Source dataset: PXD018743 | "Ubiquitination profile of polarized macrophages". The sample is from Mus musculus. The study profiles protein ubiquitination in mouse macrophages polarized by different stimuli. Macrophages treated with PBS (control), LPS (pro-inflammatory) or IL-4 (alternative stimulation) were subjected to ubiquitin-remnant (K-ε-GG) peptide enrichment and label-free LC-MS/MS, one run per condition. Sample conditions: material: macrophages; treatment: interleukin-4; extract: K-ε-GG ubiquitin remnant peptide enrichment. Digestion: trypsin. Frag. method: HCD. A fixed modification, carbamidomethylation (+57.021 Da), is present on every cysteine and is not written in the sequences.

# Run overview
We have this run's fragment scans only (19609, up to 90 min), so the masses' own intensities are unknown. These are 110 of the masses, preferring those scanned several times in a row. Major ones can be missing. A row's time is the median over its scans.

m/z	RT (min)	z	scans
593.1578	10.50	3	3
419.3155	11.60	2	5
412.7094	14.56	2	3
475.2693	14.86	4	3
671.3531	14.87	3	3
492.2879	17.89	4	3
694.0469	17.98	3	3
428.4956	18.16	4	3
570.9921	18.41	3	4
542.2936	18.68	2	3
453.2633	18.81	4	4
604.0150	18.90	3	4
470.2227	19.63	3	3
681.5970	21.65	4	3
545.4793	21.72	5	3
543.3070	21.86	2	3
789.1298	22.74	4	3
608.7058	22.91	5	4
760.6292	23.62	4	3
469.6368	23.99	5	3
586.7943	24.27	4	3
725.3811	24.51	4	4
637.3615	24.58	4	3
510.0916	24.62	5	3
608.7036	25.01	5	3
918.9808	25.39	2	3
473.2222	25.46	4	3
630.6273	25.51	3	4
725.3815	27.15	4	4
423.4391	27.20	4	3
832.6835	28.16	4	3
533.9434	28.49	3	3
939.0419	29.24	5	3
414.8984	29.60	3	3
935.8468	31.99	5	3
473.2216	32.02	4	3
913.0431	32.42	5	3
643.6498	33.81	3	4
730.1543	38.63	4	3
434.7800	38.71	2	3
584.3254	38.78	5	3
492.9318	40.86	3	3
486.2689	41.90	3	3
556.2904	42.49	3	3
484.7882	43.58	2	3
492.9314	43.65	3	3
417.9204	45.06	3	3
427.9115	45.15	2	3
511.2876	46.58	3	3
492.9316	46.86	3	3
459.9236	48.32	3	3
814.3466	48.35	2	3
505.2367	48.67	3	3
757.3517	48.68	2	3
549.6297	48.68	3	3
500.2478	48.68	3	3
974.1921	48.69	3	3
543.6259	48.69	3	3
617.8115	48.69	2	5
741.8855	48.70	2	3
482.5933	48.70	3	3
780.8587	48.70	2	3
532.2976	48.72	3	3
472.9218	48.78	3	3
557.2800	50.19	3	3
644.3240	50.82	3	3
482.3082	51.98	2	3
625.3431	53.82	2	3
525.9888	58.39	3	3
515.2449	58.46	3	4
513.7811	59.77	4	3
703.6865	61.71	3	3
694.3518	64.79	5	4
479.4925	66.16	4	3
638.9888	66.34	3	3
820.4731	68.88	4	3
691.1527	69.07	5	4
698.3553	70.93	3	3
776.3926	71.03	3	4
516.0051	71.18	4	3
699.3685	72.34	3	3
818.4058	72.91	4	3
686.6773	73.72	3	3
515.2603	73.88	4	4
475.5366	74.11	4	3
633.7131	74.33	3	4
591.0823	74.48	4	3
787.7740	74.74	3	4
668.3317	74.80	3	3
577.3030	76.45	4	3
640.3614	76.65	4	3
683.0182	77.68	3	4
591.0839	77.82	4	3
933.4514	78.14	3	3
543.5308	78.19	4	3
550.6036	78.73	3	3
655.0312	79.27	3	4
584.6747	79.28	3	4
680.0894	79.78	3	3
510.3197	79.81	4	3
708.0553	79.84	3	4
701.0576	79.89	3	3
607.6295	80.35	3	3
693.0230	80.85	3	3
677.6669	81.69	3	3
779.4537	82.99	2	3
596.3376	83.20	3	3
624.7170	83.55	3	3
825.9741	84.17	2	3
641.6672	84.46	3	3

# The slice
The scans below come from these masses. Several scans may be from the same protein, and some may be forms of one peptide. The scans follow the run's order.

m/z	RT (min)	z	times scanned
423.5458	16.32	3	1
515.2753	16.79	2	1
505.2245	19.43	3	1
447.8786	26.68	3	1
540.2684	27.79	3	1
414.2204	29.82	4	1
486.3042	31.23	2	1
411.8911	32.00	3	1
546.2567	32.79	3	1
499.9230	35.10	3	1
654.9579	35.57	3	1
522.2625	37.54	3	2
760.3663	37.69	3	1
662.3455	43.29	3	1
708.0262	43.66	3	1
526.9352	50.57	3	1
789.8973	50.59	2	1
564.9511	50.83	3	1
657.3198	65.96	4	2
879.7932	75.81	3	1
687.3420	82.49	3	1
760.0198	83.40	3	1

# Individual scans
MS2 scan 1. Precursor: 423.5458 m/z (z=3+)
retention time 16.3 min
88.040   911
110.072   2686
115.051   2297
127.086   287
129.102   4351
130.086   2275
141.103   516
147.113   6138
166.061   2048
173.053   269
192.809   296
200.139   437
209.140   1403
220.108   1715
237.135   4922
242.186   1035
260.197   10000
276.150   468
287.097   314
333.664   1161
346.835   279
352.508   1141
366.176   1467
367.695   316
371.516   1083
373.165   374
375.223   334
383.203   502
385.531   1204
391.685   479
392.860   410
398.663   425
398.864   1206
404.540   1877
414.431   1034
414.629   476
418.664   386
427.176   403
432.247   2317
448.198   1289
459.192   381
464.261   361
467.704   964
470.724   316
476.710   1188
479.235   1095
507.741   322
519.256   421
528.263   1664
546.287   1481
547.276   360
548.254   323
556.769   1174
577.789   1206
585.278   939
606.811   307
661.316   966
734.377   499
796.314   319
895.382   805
Match: VHEK[GG]DNGDIK
Match confidence: near certain, 99%
From: Signal peptidase complex catalytic subunit SEC11C (Sec11c, Q9D8V7)
Fragment annotation:
immonium D 88.040
immonium H 110.072
y1-H2O 129.102
y1-NH3 130.086
y1 147.113
a2 209.140
b2 237.135
y2-H2O 242.186
y2 260.197
internal DNG 287.097
b3 366.176
y3 375.223
y4 432.247
y8-H2O²⁺ 507.741
y5 546.287
y9²⁺ 585.278
y6 661.316

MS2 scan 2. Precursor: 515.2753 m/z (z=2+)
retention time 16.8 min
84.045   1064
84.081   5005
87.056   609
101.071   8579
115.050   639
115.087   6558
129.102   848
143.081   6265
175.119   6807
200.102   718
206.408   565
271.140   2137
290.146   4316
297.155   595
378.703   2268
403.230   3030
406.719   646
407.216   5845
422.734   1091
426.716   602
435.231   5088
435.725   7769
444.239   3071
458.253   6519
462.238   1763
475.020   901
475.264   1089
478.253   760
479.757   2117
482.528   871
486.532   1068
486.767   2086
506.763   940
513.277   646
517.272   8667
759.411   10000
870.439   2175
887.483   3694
Match: AAQK[GG]NIDR
Match confidence: near certain, 99%
From: E3 ubiquitin-protein transferase MAEA (Maea, Q4VC33)
Fragment annotation:
immonium Q-NH3 84.045
immonium N 87.056
immonium Q 101.071
a2 115.087
b2 143.081
y1 175.119
internal AQ 200.102
b3 271.140
y2 290.146
y3 403.230
y6-H2O²⁺ 435.231
y6-NH3²⁺ 435.725
y6²⁺ 444.239
y7²⁺ 479.757
prec-NH3²⁺ 506.763
b4 513.277
y4 517.272
y5 759.411
y6-NH3 870.439

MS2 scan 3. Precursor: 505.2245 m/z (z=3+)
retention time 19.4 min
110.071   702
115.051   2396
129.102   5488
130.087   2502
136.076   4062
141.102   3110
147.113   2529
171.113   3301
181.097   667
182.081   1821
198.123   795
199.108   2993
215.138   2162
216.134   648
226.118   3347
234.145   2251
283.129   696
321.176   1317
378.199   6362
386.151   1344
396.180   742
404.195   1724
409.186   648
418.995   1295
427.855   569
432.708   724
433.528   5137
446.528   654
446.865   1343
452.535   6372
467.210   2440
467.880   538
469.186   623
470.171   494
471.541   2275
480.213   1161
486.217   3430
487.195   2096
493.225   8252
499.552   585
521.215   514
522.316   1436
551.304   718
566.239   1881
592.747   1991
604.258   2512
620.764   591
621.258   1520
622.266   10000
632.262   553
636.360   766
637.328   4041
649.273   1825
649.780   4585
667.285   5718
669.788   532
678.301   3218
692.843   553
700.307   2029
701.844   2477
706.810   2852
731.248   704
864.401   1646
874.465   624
Match: TPQCYK[GG]EDGSSK
Match confidence: near certain, 99%
From: E3 ubiquitin-protein transferase MAEA (Maea, Q4VC33)
Fragment annotation:
y1-H2O 129.102
y1-NH3 130.087
immonium Y 136.076
y1 147.113
a2 171.113
b2-H2O 181.097
internal PQ-CO 198.123
b2 199.108
y2-H2O 216.134
internal PQ 226.118
y2 234.145
y3 321.176
y4 378.199
internal PQC 386.151
y7²⁺ 432.708
b4-H2O 469.186
b4-NH3 470.171
y11³⁺ 471.541
b4 487.195
y5 493.225
prec-NH3³⁺ 499.552
internal CYK[GG] 566.239
y6-H2O 604.258
y6 622.266
y10-H2O²⁺ 649.273
y10-NH3²⁺ 649.780
y11²⁺ 706.810
y7 864.401

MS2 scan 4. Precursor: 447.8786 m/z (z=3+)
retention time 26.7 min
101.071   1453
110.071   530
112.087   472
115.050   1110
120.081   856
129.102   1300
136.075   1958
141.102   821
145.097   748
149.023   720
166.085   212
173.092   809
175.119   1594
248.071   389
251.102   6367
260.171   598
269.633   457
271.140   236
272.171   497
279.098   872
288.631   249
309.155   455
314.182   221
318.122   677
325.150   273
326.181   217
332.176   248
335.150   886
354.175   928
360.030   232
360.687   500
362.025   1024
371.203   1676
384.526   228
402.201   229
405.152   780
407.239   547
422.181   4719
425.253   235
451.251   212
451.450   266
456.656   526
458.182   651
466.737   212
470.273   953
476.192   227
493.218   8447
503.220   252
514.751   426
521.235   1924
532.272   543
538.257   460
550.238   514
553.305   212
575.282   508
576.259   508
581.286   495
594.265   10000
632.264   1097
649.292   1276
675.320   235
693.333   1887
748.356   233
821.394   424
Match: DYK[GG]QVTASCR
Match confidence: near certain, 99%
From: Ankyrin repeat and BTB/POZ domain-containing protein 1 (Abtb1, Q99LJ2)
Fragment annotation:
immonium Q 101.071
immonium R-NH3 112.087
immonium Y 136.075
internal TA-CO 145.097
internal TA 173.092
y1 175.119
internal SC 248.071
a2 251.102
b2 279.098
y5-H2O²⁺ 288.631
y2-NH3 318.122
b4²⁺ 325.150
y2 335.150
internal K[GG]Q 371.203
y3-NH3 405.152
y3 422.181
internal K[GG]QV 470.273
y4-NH3 476.192
y4 493.218
b3-H2O 503.220
b3 521.235
y8²⁺ 532.272
y5-H2O 576.259
y5 594.265
b4-NH3 632.264
b4 649.292
y6-H2O 675.320
y6 693.333
b5 748.356
y7 821.394

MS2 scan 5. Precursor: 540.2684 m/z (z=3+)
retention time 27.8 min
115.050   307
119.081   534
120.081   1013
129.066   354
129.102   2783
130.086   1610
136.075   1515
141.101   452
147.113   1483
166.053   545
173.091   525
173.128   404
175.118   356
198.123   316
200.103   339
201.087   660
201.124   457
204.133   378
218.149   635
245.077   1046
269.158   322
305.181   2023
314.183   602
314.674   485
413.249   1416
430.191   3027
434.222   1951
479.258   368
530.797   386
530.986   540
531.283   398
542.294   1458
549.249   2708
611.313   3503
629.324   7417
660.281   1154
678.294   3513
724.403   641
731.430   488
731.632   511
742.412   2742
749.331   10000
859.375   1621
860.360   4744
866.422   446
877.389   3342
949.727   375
Match: K[GG]AVESIQAEDESAK
Match confidence: near certain, 99%
From: E3 ubiquitin-protein transferase MAEA (Maea, Q4VC33)
Fragment annotation:
y1-H2O 129.102
y1-NH3 130.086
y1 147.113
internal AE-CO 173.091
b3-H2O²⁺ 198.123
internal QA 200.103
internal AE 201.087
y2-NH3 201.124
y2 218.149
internal ED 245.077
y3 305.181
b2 314.183
b3 413.249
y8-H2O²⁺ 430.191
y4 434.222
b4 542.294
y5 549.249
b5-H2O 611.313
b5 629.324
y6-H2O 660.281
y6 678.294
b6-H2O 724.403
b6 742.412
y7 749.331
y8-H2O 859.375
y8-NH3 860.360
y8 877.389

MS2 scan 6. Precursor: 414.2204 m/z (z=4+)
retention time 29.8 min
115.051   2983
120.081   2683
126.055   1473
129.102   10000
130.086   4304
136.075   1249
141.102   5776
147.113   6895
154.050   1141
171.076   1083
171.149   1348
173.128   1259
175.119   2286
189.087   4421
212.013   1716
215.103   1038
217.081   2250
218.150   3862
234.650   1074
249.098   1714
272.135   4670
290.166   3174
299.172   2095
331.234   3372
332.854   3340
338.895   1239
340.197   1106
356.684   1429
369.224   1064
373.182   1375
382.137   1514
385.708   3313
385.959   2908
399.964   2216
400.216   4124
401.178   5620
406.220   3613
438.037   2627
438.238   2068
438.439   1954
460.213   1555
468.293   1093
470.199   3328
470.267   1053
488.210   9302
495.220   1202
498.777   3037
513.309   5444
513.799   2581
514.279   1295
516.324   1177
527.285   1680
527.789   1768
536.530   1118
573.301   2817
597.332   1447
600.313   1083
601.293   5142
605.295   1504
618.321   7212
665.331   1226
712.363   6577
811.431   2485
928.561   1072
Match: RDESLK[GG]VDEHLAK
Match confidence: near certain, 99%
From: Annexin A3 (Anxa3, O35639)
Fragment annotation:
y1-H2O 129.102
y1-NH3 130.086
y1 147.113
internal ES-CO 189.087
internal VD 215.103
internal ES 217.081
y2 218.150
y4²⁺ 234.650
b2 272.135
y5-H2O²⁺ 290.166
y5²⁺ 299.172
y3 331.234
y6²⁺ 356.684
a3 373.182
internal DEH 382.137
b3 401.178
y7²⁺ 406.220
a4 460.213
y4 468.293
b4-H2O 470.199
b4 488.210
internal DEHL 495.220
y8²⁺ 527.285
y8²⁺ isotope 527.789
a5 573.301
y5 597.332
b5 601.293
y6 712.363
y7 811.431

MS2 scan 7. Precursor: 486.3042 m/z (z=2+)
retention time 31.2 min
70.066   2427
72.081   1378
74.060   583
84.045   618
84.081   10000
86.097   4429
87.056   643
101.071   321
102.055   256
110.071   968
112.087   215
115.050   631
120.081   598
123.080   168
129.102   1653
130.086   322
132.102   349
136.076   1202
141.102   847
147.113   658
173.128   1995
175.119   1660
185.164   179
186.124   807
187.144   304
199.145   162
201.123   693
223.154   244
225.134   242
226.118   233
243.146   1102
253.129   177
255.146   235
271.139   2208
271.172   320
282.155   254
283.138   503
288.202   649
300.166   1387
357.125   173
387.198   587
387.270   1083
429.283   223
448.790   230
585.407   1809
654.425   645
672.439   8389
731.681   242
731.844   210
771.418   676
Match: GK[GG]SVVVLR
Match confidence: likely, 80%
From: Ankyrin repeat and BTB/POZ domain-containing protein 1 (Abtb1, Q99LJ2), if the peptide is right
Fragment annotation:
immonium V 72.081
immonium L/I 86.097
immonium R-NH3 112.087
y1 175.119
internal VV 199.145
b2-H2O 282.155
b2-NH3 283.138
y2 288.202
b2 300.166
b3 387.198
y3 387.270
y7-H2O²⁺ 448.790
y5 585.407
y6-H2O 654.425
y6 672.439

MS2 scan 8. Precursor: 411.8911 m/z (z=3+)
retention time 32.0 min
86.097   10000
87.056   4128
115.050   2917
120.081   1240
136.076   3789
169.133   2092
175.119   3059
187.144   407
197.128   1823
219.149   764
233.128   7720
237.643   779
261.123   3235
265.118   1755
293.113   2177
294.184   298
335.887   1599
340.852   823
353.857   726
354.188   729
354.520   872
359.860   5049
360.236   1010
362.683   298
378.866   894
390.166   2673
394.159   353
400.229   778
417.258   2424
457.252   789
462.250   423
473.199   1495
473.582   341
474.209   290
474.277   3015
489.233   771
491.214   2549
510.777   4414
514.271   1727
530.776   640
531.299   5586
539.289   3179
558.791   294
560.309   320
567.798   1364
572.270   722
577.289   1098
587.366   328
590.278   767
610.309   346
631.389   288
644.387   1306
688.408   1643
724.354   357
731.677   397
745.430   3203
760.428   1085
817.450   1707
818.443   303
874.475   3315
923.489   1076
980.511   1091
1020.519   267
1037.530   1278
Match: VPYETLNK[GG]R
Match confidence: near certain, 99%
From: E3 ubiquitin-protein transferase MAEA (Maea, Q4VC33)
Fragment annotation:
immonium L/I 86.097
immonium N 87.056
immonium Y 136.076
a2 169.133
y1 175.119
b2 197.128
y8³⁺ 378.866
internal PYE 390.166
internal YET 394.159
y2-NH3 400.229
y2 417.258
b4 489.233
internal PYET 491.214
y3-NH3 514.271
y3 531.299
y8-H2O²⁺ 558.791
y8²⁺ 567.798
b5-H2O 572.270
b5 590.278
y4 644.387
y5 745.430
y6 874.475
y7-NH3 1020.519
y7 1037.530

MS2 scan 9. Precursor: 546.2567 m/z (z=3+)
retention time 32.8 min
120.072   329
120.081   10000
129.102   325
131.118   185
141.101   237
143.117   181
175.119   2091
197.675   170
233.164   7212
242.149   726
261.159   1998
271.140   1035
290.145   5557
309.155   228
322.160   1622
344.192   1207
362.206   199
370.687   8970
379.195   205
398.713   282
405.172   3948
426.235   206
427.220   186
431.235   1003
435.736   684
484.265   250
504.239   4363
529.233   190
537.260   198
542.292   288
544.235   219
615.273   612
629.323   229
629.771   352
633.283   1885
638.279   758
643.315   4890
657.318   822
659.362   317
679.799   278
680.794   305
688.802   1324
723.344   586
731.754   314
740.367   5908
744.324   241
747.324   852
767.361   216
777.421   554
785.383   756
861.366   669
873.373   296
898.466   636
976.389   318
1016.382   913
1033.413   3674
Match: FLTK[GG]GDNNEVDDR
Match confidence: near certain, 99%
From: Signal peptidase complex catalytic subunit SEC11C (Sec11c, Q9D8V7)
Fragment annotation:
immonium F 120.081
y1 175.119
a2 233.164
b2 261.159
y2 290.145
b3-H2O 344.192
b3 362.206
y3 405.172
y4 504.239
internal K[GG]GDN 529.233
y5-H2O 615.273
y10-NH3²⁺ 629.771
y5 633.283
y10²⁺ 638.279
y11-H2O²⁺ 679.799
y11²⁺ 688.802
y6 747.324
y7 861.366
y8 976.389
y9-NH3 1016.382
y9 1033.413

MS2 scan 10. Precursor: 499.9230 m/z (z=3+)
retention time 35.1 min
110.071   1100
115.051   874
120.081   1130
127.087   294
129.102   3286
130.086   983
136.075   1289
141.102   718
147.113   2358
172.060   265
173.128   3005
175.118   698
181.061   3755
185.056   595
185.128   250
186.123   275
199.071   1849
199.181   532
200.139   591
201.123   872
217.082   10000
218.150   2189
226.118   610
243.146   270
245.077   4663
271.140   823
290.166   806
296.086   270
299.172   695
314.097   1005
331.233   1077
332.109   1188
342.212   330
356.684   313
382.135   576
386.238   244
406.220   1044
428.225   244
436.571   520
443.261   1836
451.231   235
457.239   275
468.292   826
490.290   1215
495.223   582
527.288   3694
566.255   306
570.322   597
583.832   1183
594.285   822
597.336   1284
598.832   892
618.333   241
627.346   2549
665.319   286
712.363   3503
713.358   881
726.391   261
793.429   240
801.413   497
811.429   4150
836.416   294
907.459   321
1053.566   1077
Compared with scan 6, this peptide measures about 156.11 Da lighter. Recurring here: that scan's y4, y5, y5²⁺, y6, y6²⁺, y7, y7²⁺ and y8²⁺. Shifted by that mass: scan 6's b3 to 245.077 (b2 here), b4 to 332.109 (b3 here).
Match: DESLK[GG]VDEHLAK
Match confidence: near certain, 99%
From: Annexin A3 (Anxa3, O35639)
Fragment annotation:
immonium H 110.071
y1-H2O 129.102
y1-NH3 130.086
y1 147.113
internal LA 185.128
y2-H2O 200.139
y2-NH3 201.123
a2 217.082
y2 218.150
b2 245.077
y5-H2O²⁺ 290.166
y5²⁺ 299.172
b3-H2O 314.097
y3 331.233
b3 332.109
internal K[GG]V 342.212
y6²⁺ 356.684
internal DEH 382.135
y7²⁺ 406.220
internal SLK[GG] 443.261
internal EHLA 451.231
internal K[GG]VD 457.239
y4 468.292
internal DEHL 495.223
y8²⁺ 527.288
internal LK[GG]VD 570.322
y9²⁺ 583.832
y5 597.336
y10-H2O²⁺ 618.333
y10²⁺ 627.346
y6 712.363
y7-H2O 793.429
y7 811.429
y8 1053.566

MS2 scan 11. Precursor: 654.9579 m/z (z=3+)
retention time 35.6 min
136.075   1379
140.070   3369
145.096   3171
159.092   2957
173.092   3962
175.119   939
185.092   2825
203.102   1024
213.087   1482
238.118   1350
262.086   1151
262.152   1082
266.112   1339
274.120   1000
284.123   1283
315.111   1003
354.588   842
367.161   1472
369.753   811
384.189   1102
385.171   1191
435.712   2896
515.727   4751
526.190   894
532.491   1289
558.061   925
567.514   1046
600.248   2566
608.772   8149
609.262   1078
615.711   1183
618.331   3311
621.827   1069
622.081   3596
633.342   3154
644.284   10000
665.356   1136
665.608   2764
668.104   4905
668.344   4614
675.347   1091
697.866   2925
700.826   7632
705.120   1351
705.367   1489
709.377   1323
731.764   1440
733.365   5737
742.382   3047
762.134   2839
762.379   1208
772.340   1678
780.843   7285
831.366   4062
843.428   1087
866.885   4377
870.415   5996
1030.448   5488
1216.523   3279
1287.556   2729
Match: ETATCLAWCHDNK[GG]SR
Match confidence: near certain, 99%
From: E3 ubiquitin-protein transferase MAEA (Maea, Q4VC33)
Fragment annotation:
internal TA-CO 145.096
immonium W 159.092
internal TA 173.092
y1 175.119
a2 203.102
b2-H2O 213.087
internal TC 262.086
y2 262.152
internal CL 274.120
b3-H2O 284.123
b4-H2O 385.171
y6²⁺ 435.712
y7²⁺ 515.727
y8-NH3²⁺ 600.248
y8²⁺ 608.772
y4 618.331
y9²⁺ 644.284
y10²⁺ 700.826
y5 733.365
y11²⁺ 780.843
y12²⁺ 831.366
y13²⁺ 866.885
y6 870.415
y7 1030.448
y8 1216.523
y9 1287.556

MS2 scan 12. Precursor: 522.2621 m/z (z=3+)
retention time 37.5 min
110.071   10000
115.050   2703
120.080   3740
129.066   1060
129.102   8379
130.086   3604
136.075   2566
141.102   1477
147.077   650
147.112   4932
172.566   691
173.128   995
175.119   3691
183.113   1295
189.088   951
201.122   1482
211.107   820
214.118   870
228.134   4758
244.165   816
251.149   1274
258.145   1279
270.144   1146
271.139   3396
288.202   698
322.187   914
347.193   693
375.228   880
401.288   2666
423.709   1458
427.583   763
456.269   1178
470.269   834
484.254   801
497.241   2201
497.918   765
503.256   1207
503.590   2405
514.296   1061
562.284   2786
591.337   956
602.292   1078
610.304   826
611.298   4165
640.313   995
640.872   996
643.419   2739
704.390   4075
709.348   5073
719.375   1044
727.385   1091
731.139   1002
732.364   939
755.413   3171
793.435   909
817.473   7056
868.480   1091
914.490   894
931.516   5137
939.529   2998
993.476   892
Match: TK[GG]EVFHFSQAEK
Match confidence: near certain, 99%
From: E3 ubiquitin-protein transferase MAEA (Maea, Q4VC33)
Fragment annotation:
immonium H 110.071
immonium F 120.080
y1-H2O 129.102
y1-NH3 130.086
y1 147.112
y2-H2O 258.145
y3 347.193
y7²⁺ 423.709
y8²⁺ 497.241
y5 562.284
y10-H2O²⁺ 602.292
y10²⁺ 611.298
y6 709.348
b5 719.375
y11²⁺ 732.364
y8 993.476

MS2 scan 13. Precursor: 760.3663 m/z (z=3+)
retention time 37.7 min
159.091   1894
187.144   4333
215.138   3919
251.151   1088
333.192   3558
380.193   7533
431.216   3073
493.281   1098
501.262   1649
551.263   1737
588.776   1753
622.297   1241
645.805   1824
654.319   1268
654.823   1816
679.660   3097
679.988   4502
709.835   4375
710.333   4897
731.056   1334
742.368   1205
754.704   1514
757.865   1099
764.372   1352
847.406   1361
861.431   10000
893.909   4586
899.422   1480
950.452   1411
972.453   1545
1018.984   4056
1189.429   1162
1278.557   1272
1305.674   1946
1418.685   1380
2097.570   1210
Match: IEHLK[GG]EHSSDQPAAASMWK
Match confidence: near certain, 99%
From: E3 ubiquitin-protein transferase MAEA (Maea, Q4VC33)
Fragment annotation:
immonium W 159.091
a2 215.138
internal HL 251.151
y2 333.192
b3 380.193
y8²⁺ 431.216
b4 493.281
b7²⁺ 501.262
y4 551.263
y5 622.297
b10²⁺ 645.805
y17³⁺ 679.660
y17³⁺ isotope 679.988
b11²⁺ 709.835
b11²⁺ isotope 710.333
y7 764.372
y8 861.431
y15²⁺ 893.909
b16-H2O²⁺ 899.422
y16²⁺ 950.452
y9-NH3 972.453
y17²⁺ 1018.984
y12 1278.557

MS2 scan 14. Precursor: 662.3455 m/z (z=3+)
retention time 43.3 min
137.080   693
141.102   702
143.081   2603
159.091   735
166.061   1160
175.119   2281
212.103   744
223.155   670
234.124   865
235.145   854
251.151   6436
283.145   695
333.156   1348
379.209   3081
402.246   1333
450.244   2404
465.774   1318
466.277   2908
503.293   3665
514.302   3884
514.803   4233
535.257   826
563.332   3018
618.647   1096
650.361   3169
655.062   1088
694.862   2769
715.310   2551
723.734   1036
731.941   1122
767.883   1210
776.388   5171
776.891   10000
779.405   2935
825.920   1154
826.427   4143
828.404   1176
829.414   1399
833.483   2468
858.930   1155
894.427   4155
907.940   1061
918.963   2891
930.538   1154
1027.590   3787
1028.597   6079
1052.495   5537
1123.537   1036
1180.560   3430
Match: LHQALK[GG]GAGTDEFTLNR
Match confidence: near certain, 99%
From: Annexin A3 (Anxa3, O35639)
Fragment annotation:
y1 175.119
a2 223.155
b2 251.151
b3 379.209
y3 402.246
b4 450.244
y4 503.293
b5 563.332
y5 650.361
y6 779.405
y15-H2O²⁺ 858.930
y7 894.427
y9 1052.495
y10 1123.537
y11 1180.560

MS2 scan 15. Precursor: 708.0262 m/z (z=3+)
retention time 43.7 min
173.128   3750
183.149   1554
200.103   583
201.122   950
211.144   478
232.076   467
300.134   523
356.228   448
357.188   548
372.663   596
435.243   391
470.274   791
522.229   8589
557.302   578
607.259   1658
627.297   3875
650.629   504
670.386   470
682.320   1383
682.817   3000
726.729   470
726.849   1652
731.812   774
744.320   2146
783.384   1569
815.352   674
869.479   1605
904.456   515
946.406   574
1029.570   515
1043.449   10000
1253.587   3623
Match: SLNK[GG]LAQPLPMAHCANSR
Match confidence: near certain, 99%
From: E3 ubiquitin-protein transferase MAEA (Maea, Q4VC33)
Fragment annotation:
a2 173.128
internal PL-CO 183.149
internal AQ 200.103
b2 201.122
internal PL 211.144
internal CA 232.076
internal PMA 300.134
internal K[GG]L 356.228
internal NK[GG] 357.188
y6²⁺ 372.663
b7²⁺ 435.243
internal LNK[GG] 470.274
y9²⁺ 522.229
b4 557.302
y5 607.259
y11²⁺ 627.297
b5 670.386
y12-H2O²⁺ 682.320
y12-NH3²⁺ 682.817
y13²⁺ 726.849
y6 744.320
y14²⁺ 783.384
y7 815.352
b7 869.479
y15²⁺ 904.456
y8 946.406
y9 1043.449
y11 1253.587

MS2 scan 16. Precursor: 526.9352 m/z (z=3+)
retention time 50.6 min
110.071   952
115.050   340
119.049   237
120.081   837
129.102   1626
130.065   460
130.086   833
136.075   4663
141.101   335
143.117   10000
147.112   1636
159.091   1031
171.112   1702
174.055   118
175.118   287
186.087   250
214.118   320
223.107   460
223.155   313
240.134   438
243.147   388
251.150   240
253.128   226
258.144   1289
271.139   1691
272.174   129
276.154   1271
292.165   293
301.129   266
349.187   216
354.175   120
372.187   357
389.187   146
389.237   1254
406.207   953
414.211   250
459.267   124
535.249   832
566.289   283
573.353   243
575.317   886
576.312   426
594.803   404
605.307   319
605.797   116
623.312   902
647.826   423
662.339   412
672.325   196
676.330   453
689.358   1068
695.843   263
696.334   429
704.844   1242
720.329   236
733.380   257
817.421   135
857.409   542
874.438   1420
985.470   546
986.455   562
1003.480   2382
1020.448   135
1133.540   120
Match: GLYK[GG]EGQNWLEK
Match confidence: near certain, 99%
From: Signal peptidase complex catalytic subunit SEC11C (Sec11c, Q9D8V7)
Fragment annotation:
y1-H2O 129.102
y1-NH3 130.086
immonium Y 136.075
a2 143.117
y1 147.112
immonium W 159.091
b2 171.112
internal GQ 186.087
y2-H2O 258.144
y2 276.154
internal NW 301.129
internal K[GG]E-H2O 354.175
internal K[GG]E 372.187
y3 389.237
internal YK[GG] 406.207
internal NWL 414.211
internal YK[GG]E 535.249
y4 575.317
b4 576.312
y9²⁺ 623.312
y5 689.358
y10-H2O²⁺ 695.843
y10-NH3²⁺ 696.334
y10²⁺ 704.844
y6 817.421
y7-NH3 857.409
y7 874.438
y8-H2O 985.470
y8 1003.480

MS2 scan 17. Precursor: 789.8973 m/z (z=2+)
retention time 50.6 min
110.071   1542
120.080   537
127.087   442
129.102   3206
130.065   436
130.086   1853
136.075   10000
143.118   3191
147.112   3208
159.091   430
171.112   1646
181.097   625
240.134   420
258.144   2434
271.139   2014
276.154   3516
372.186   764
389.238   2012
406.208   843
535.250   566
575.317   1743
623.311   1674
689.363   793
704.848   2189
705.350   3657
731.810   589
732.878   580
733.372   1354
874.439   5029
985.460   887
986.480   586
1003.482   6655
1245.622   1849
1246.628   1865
The same neutral mass as scan 16, in a different charge state and at about the same time. Shared peaks include that scan's y2, y3, y4, y5, y7, y8, y9²⁺ and y10²⁺.
Match: GLYK[GG]EGQNWLEK
Match confidence: near certain, 99%
From: Signal peptidase complex catalytic subunit SEC11C (Sec11c, Q9D8V7)
Fragment annotation:
y1-H2O 129.102
y1-NH3 130.086
immonium Y 136.075
a2 143.118
y1 147.112
immonium W 159.091
b2 171.112
y2-H2O 258.144
y2 276.154
internal K[GG]E 372.186
y3 389.238
internal YK[GG] 406.208
internal YK[GG]E 535.250
y4 575.317
y9²⁺ 623.311
y5 689.363
y10²⁺ 704.848
b5 705.350
y7 874.439
y8 1003.482
y9 1245.622
y9 isotope 1246.628

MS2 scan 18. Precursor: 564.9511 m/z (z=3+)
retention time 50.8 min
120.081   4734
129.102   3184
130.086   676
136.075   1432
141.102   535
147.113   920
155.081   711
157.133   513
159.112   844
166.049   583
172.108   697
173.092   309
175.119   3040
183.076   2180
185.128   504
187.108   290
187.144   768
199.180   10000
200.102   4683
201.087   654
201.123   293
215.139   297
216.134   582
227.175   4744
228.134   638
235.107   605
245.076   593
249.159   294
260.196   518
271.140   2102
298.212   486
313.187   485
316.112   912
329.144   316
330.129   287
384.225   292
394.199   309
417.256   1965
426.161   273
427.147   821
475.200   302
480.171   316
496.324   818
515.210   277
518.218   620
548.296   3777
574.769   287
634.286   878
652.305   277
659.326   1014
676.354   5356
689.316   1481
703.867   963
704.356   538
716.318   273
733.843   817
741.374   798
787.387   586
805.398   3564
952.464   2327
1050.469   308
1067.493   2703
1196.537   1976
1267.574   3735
Match: LLAQAEDFEQMK[GG]R
Match confidence: near certain, 99%
From: V-type proton ATPase subunit d 2 (Atp6v0d2, Q80SY3)
Fragment annotation:
immonium F 120.081
internal LA-CO 157.133
internal AQ-CO 172.108
internal AE-CO 173.092
y1 175.119
internal AE-H2O 183.076
internal LA 185.128
a2 199.180
internal AQ 200.102
internal AE 201.087
b2 227.175
internal ED 245.076
internal AQA 271.140
b3 298.212
internal LAQ 313.187
internal AED 316.112
internal QAE 329.144
internal LAQA 384.225
y5-H2O²⁺ 394.199
y2 417.256
y3 548.296
y9²⁺ 634.286
y4-NH3 659.326
y4 676.354
y10-H2O²⁺ 689.316
y11²⁺ 733.843
b7 741.374
y5-H2O 787.387
y5 805.398
y6 952.464
y7-NH3 1050.469
y7 1067.493
y8 1196.537
y9 1267.574

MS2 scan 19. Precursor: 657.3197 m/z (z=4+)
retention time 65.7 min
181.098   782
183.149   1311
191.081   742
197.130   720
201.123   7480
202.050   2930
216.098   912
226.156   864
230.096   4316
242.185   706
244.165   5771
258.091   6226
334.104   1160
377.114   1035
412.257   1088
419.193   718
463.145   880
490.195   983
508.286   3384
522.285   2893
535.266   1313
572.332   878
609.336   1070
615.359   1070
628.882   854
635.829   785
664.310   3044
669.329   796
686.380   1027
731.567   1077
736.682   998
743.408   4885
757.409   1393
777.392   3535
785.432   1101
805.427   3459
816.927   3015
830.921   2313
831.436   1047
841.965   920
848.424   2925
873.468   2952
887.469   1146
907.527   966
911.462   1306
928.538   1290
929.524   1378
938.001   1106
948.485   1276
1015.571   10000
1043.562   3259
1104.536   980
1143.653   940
Match: no confident match

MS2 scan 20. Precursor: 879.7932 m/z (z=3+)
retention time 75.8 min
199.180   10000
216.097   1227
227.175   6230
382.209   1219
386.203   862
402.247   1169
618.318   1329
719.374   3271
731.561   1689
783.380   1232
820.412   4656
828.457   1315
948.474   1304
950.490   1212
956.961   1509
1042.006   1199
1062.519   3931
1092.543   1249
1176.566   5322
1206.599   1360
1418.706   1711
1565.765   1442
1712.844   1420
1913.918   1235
Match: IILNTAVAEFFK[GG]NNQTTTDNLR
Match confidence: near certain, 99%
From: CCR4-NOT transcription complex subunit 10 (Cnot10, Q8BH15)
Fragment annotation:
a2 199.180
internal NT 216.097
b2 227.175
internal NTAV 386.203
y3 402.247
y5 618.318
y6 719.374
y12²⁺ 783.380
y7 820.412
y8 948.474
y15²⁺ 956.961
y17²⁺ 1042.006
y9 1062.519
y18²⁺ 1092.543
y10 1176.566
y11 1418.706
y12 1565.765
y13 1712.844

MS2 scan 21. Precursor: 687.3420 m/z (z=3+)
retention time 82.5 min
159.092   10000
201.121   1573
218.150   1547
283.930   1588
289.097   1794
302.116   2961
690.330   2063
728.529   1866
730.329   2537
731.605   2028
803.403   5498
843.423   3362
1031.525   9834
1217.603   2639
Match: AK[GG]QCQLWDLLDDLEAK
Match confidence: very likely, 90%
From: Ankyrin repeat and BTB/POZ domain-containing protein 1 (Abtb1, Q99LJ2)
Fragment annotation:
immonium W 159.092
y2-NH3 201.121
y2 218.150
internal QC 289.097
internal WD 302.116
y6 690.330
b5 730.329
y9 1031.525
y10 1217.603

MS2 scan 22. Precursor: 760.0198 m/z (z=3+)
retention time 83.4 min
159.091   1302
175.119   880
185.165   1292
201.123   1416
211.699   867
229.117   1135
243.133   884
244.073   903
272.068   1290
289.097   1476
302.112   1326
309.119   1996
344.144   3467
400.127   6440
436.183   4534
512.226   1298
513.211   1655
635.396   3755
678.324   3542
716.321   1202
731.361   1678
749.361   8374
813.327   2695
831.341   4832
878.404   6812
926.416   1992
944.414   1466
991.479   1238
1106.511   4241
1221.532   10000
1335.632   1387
Match: QCQLWDLLDDLEAK[GG]CEK
Match confidence: near certain, 99%
From: Ankyrin repeat and BTB/POZ domain-containing protein 1 (Abtb1, Q99LJ2)
Fragment annotation:
immonium W 159.091
internal DL-CO 201.123
internal DL 229.117
internal LE 243.133
b2-NH3 272.068
b2 289.097
internal WD 302.112
internal LDD 344.144
b3-NH3 400.127
y3 436.183
b4-H2O 512.226
b4-NH3 513.211
y4 678.324
b5 716.321
y5-H2O 731.361
y5 749.361
b6-H2O 813.327
b6 831.341
y6 878.404
b7-H2O 926.416
b7 944.414
y7 991.479
y8 1106.511
y9 1221.532

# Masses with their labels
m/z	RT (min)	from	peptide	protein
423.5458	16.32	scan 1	VHEK[GG]DNGDIK	Sec11c
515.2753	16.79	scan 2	AAQK[GG]NIDR	Maea
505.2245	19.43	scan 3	TPQCYK[GG]EDGSSK	Maea
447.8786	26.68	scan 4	DYK[GG]QVTASCR	Abtb1
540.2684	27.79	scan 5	K[GG]AVESIQAEDESAK	Maea
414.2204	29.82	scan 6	RDESLK[GG]VDEHLAK	Anxa3
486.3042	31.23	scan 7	GK[GG]SVVVLR (uncertain)	Abtb1, if the peptide is right
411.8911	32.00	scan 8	VPYETLNK[GG]R	Maea
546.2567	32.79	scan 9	FLTK[GG]GDNNEVDDR	Sec11c
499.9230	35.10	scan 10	DESLK[GG]VDEHLAK	Anxa3
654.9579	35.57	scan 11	ETATCLAWCHDNK[GG]SR	Maea
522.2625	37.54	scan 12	TK[GG]EVFHFSQAEK	Maea
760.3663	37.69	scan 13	IEHLK[GG]EHSSDQPAAASMWK	Maea
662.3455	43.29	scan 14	LHQALK[GG]GAGTDEFTLNR	Anxa3
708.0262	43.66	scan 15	SLNK[GG]LAQPLPMAHCANSR	Maea
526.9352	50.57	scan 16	GLYK[GG]EGQNWLEK	Sec11c
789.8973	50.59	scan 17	GLYK[GG]EGQNWLEK	Sec11c
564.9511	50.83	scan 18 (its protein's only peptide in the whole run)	LLAQAEDFEQMK[GG]R	Atp6v0d2 (rests on one peptide)
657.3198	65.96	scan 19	unknown	-
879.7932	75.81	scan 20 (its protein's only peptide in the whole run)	IILNTAVAEFFK[GG]NNQTTTDNLR	Cnot10 (rests on one peptide)
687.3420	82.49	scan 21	AK[GG]QCQLWDLLDDLEAK	Abtb1
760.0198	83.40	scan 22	QCQLWDLLDDLEAK[GG]CEK	Abtb1

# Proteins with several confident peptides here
- Scans 1, 9, 16 and 17: 3 peptides of Signal peptidase complex catalytic subunit SEC11C (Sec11c, Q9D8V7). These scans cover residues 113-147 of its 192 residues.
- Scans 2, 3, 5, 8, 11, 12, 13 and 15: 8 peptides of E3 ubiquitin-protein transferase MAEA (Maea, Q4VC33). These scans cover residues 24-32, 35-42, 84-97, 103-121, 174-188, 299-310, 320-337 and 381-392 of its 396 residues.
- Scans 4, 21 and 22: 3 peptides of Ankyrin repeat and BTB/POZ domain-containing protein 1 (Abtb1, Q99LJ2). These scans cover residues 87-96 and 192-210 of its 478 residues. Scan 7 may belong here too.
- Scans 6, 10 and 14: 3 peptides of Annexin A3 (Anxa3, O35639). These scans cover residues 164-176 and 258-274 of its 323 residues.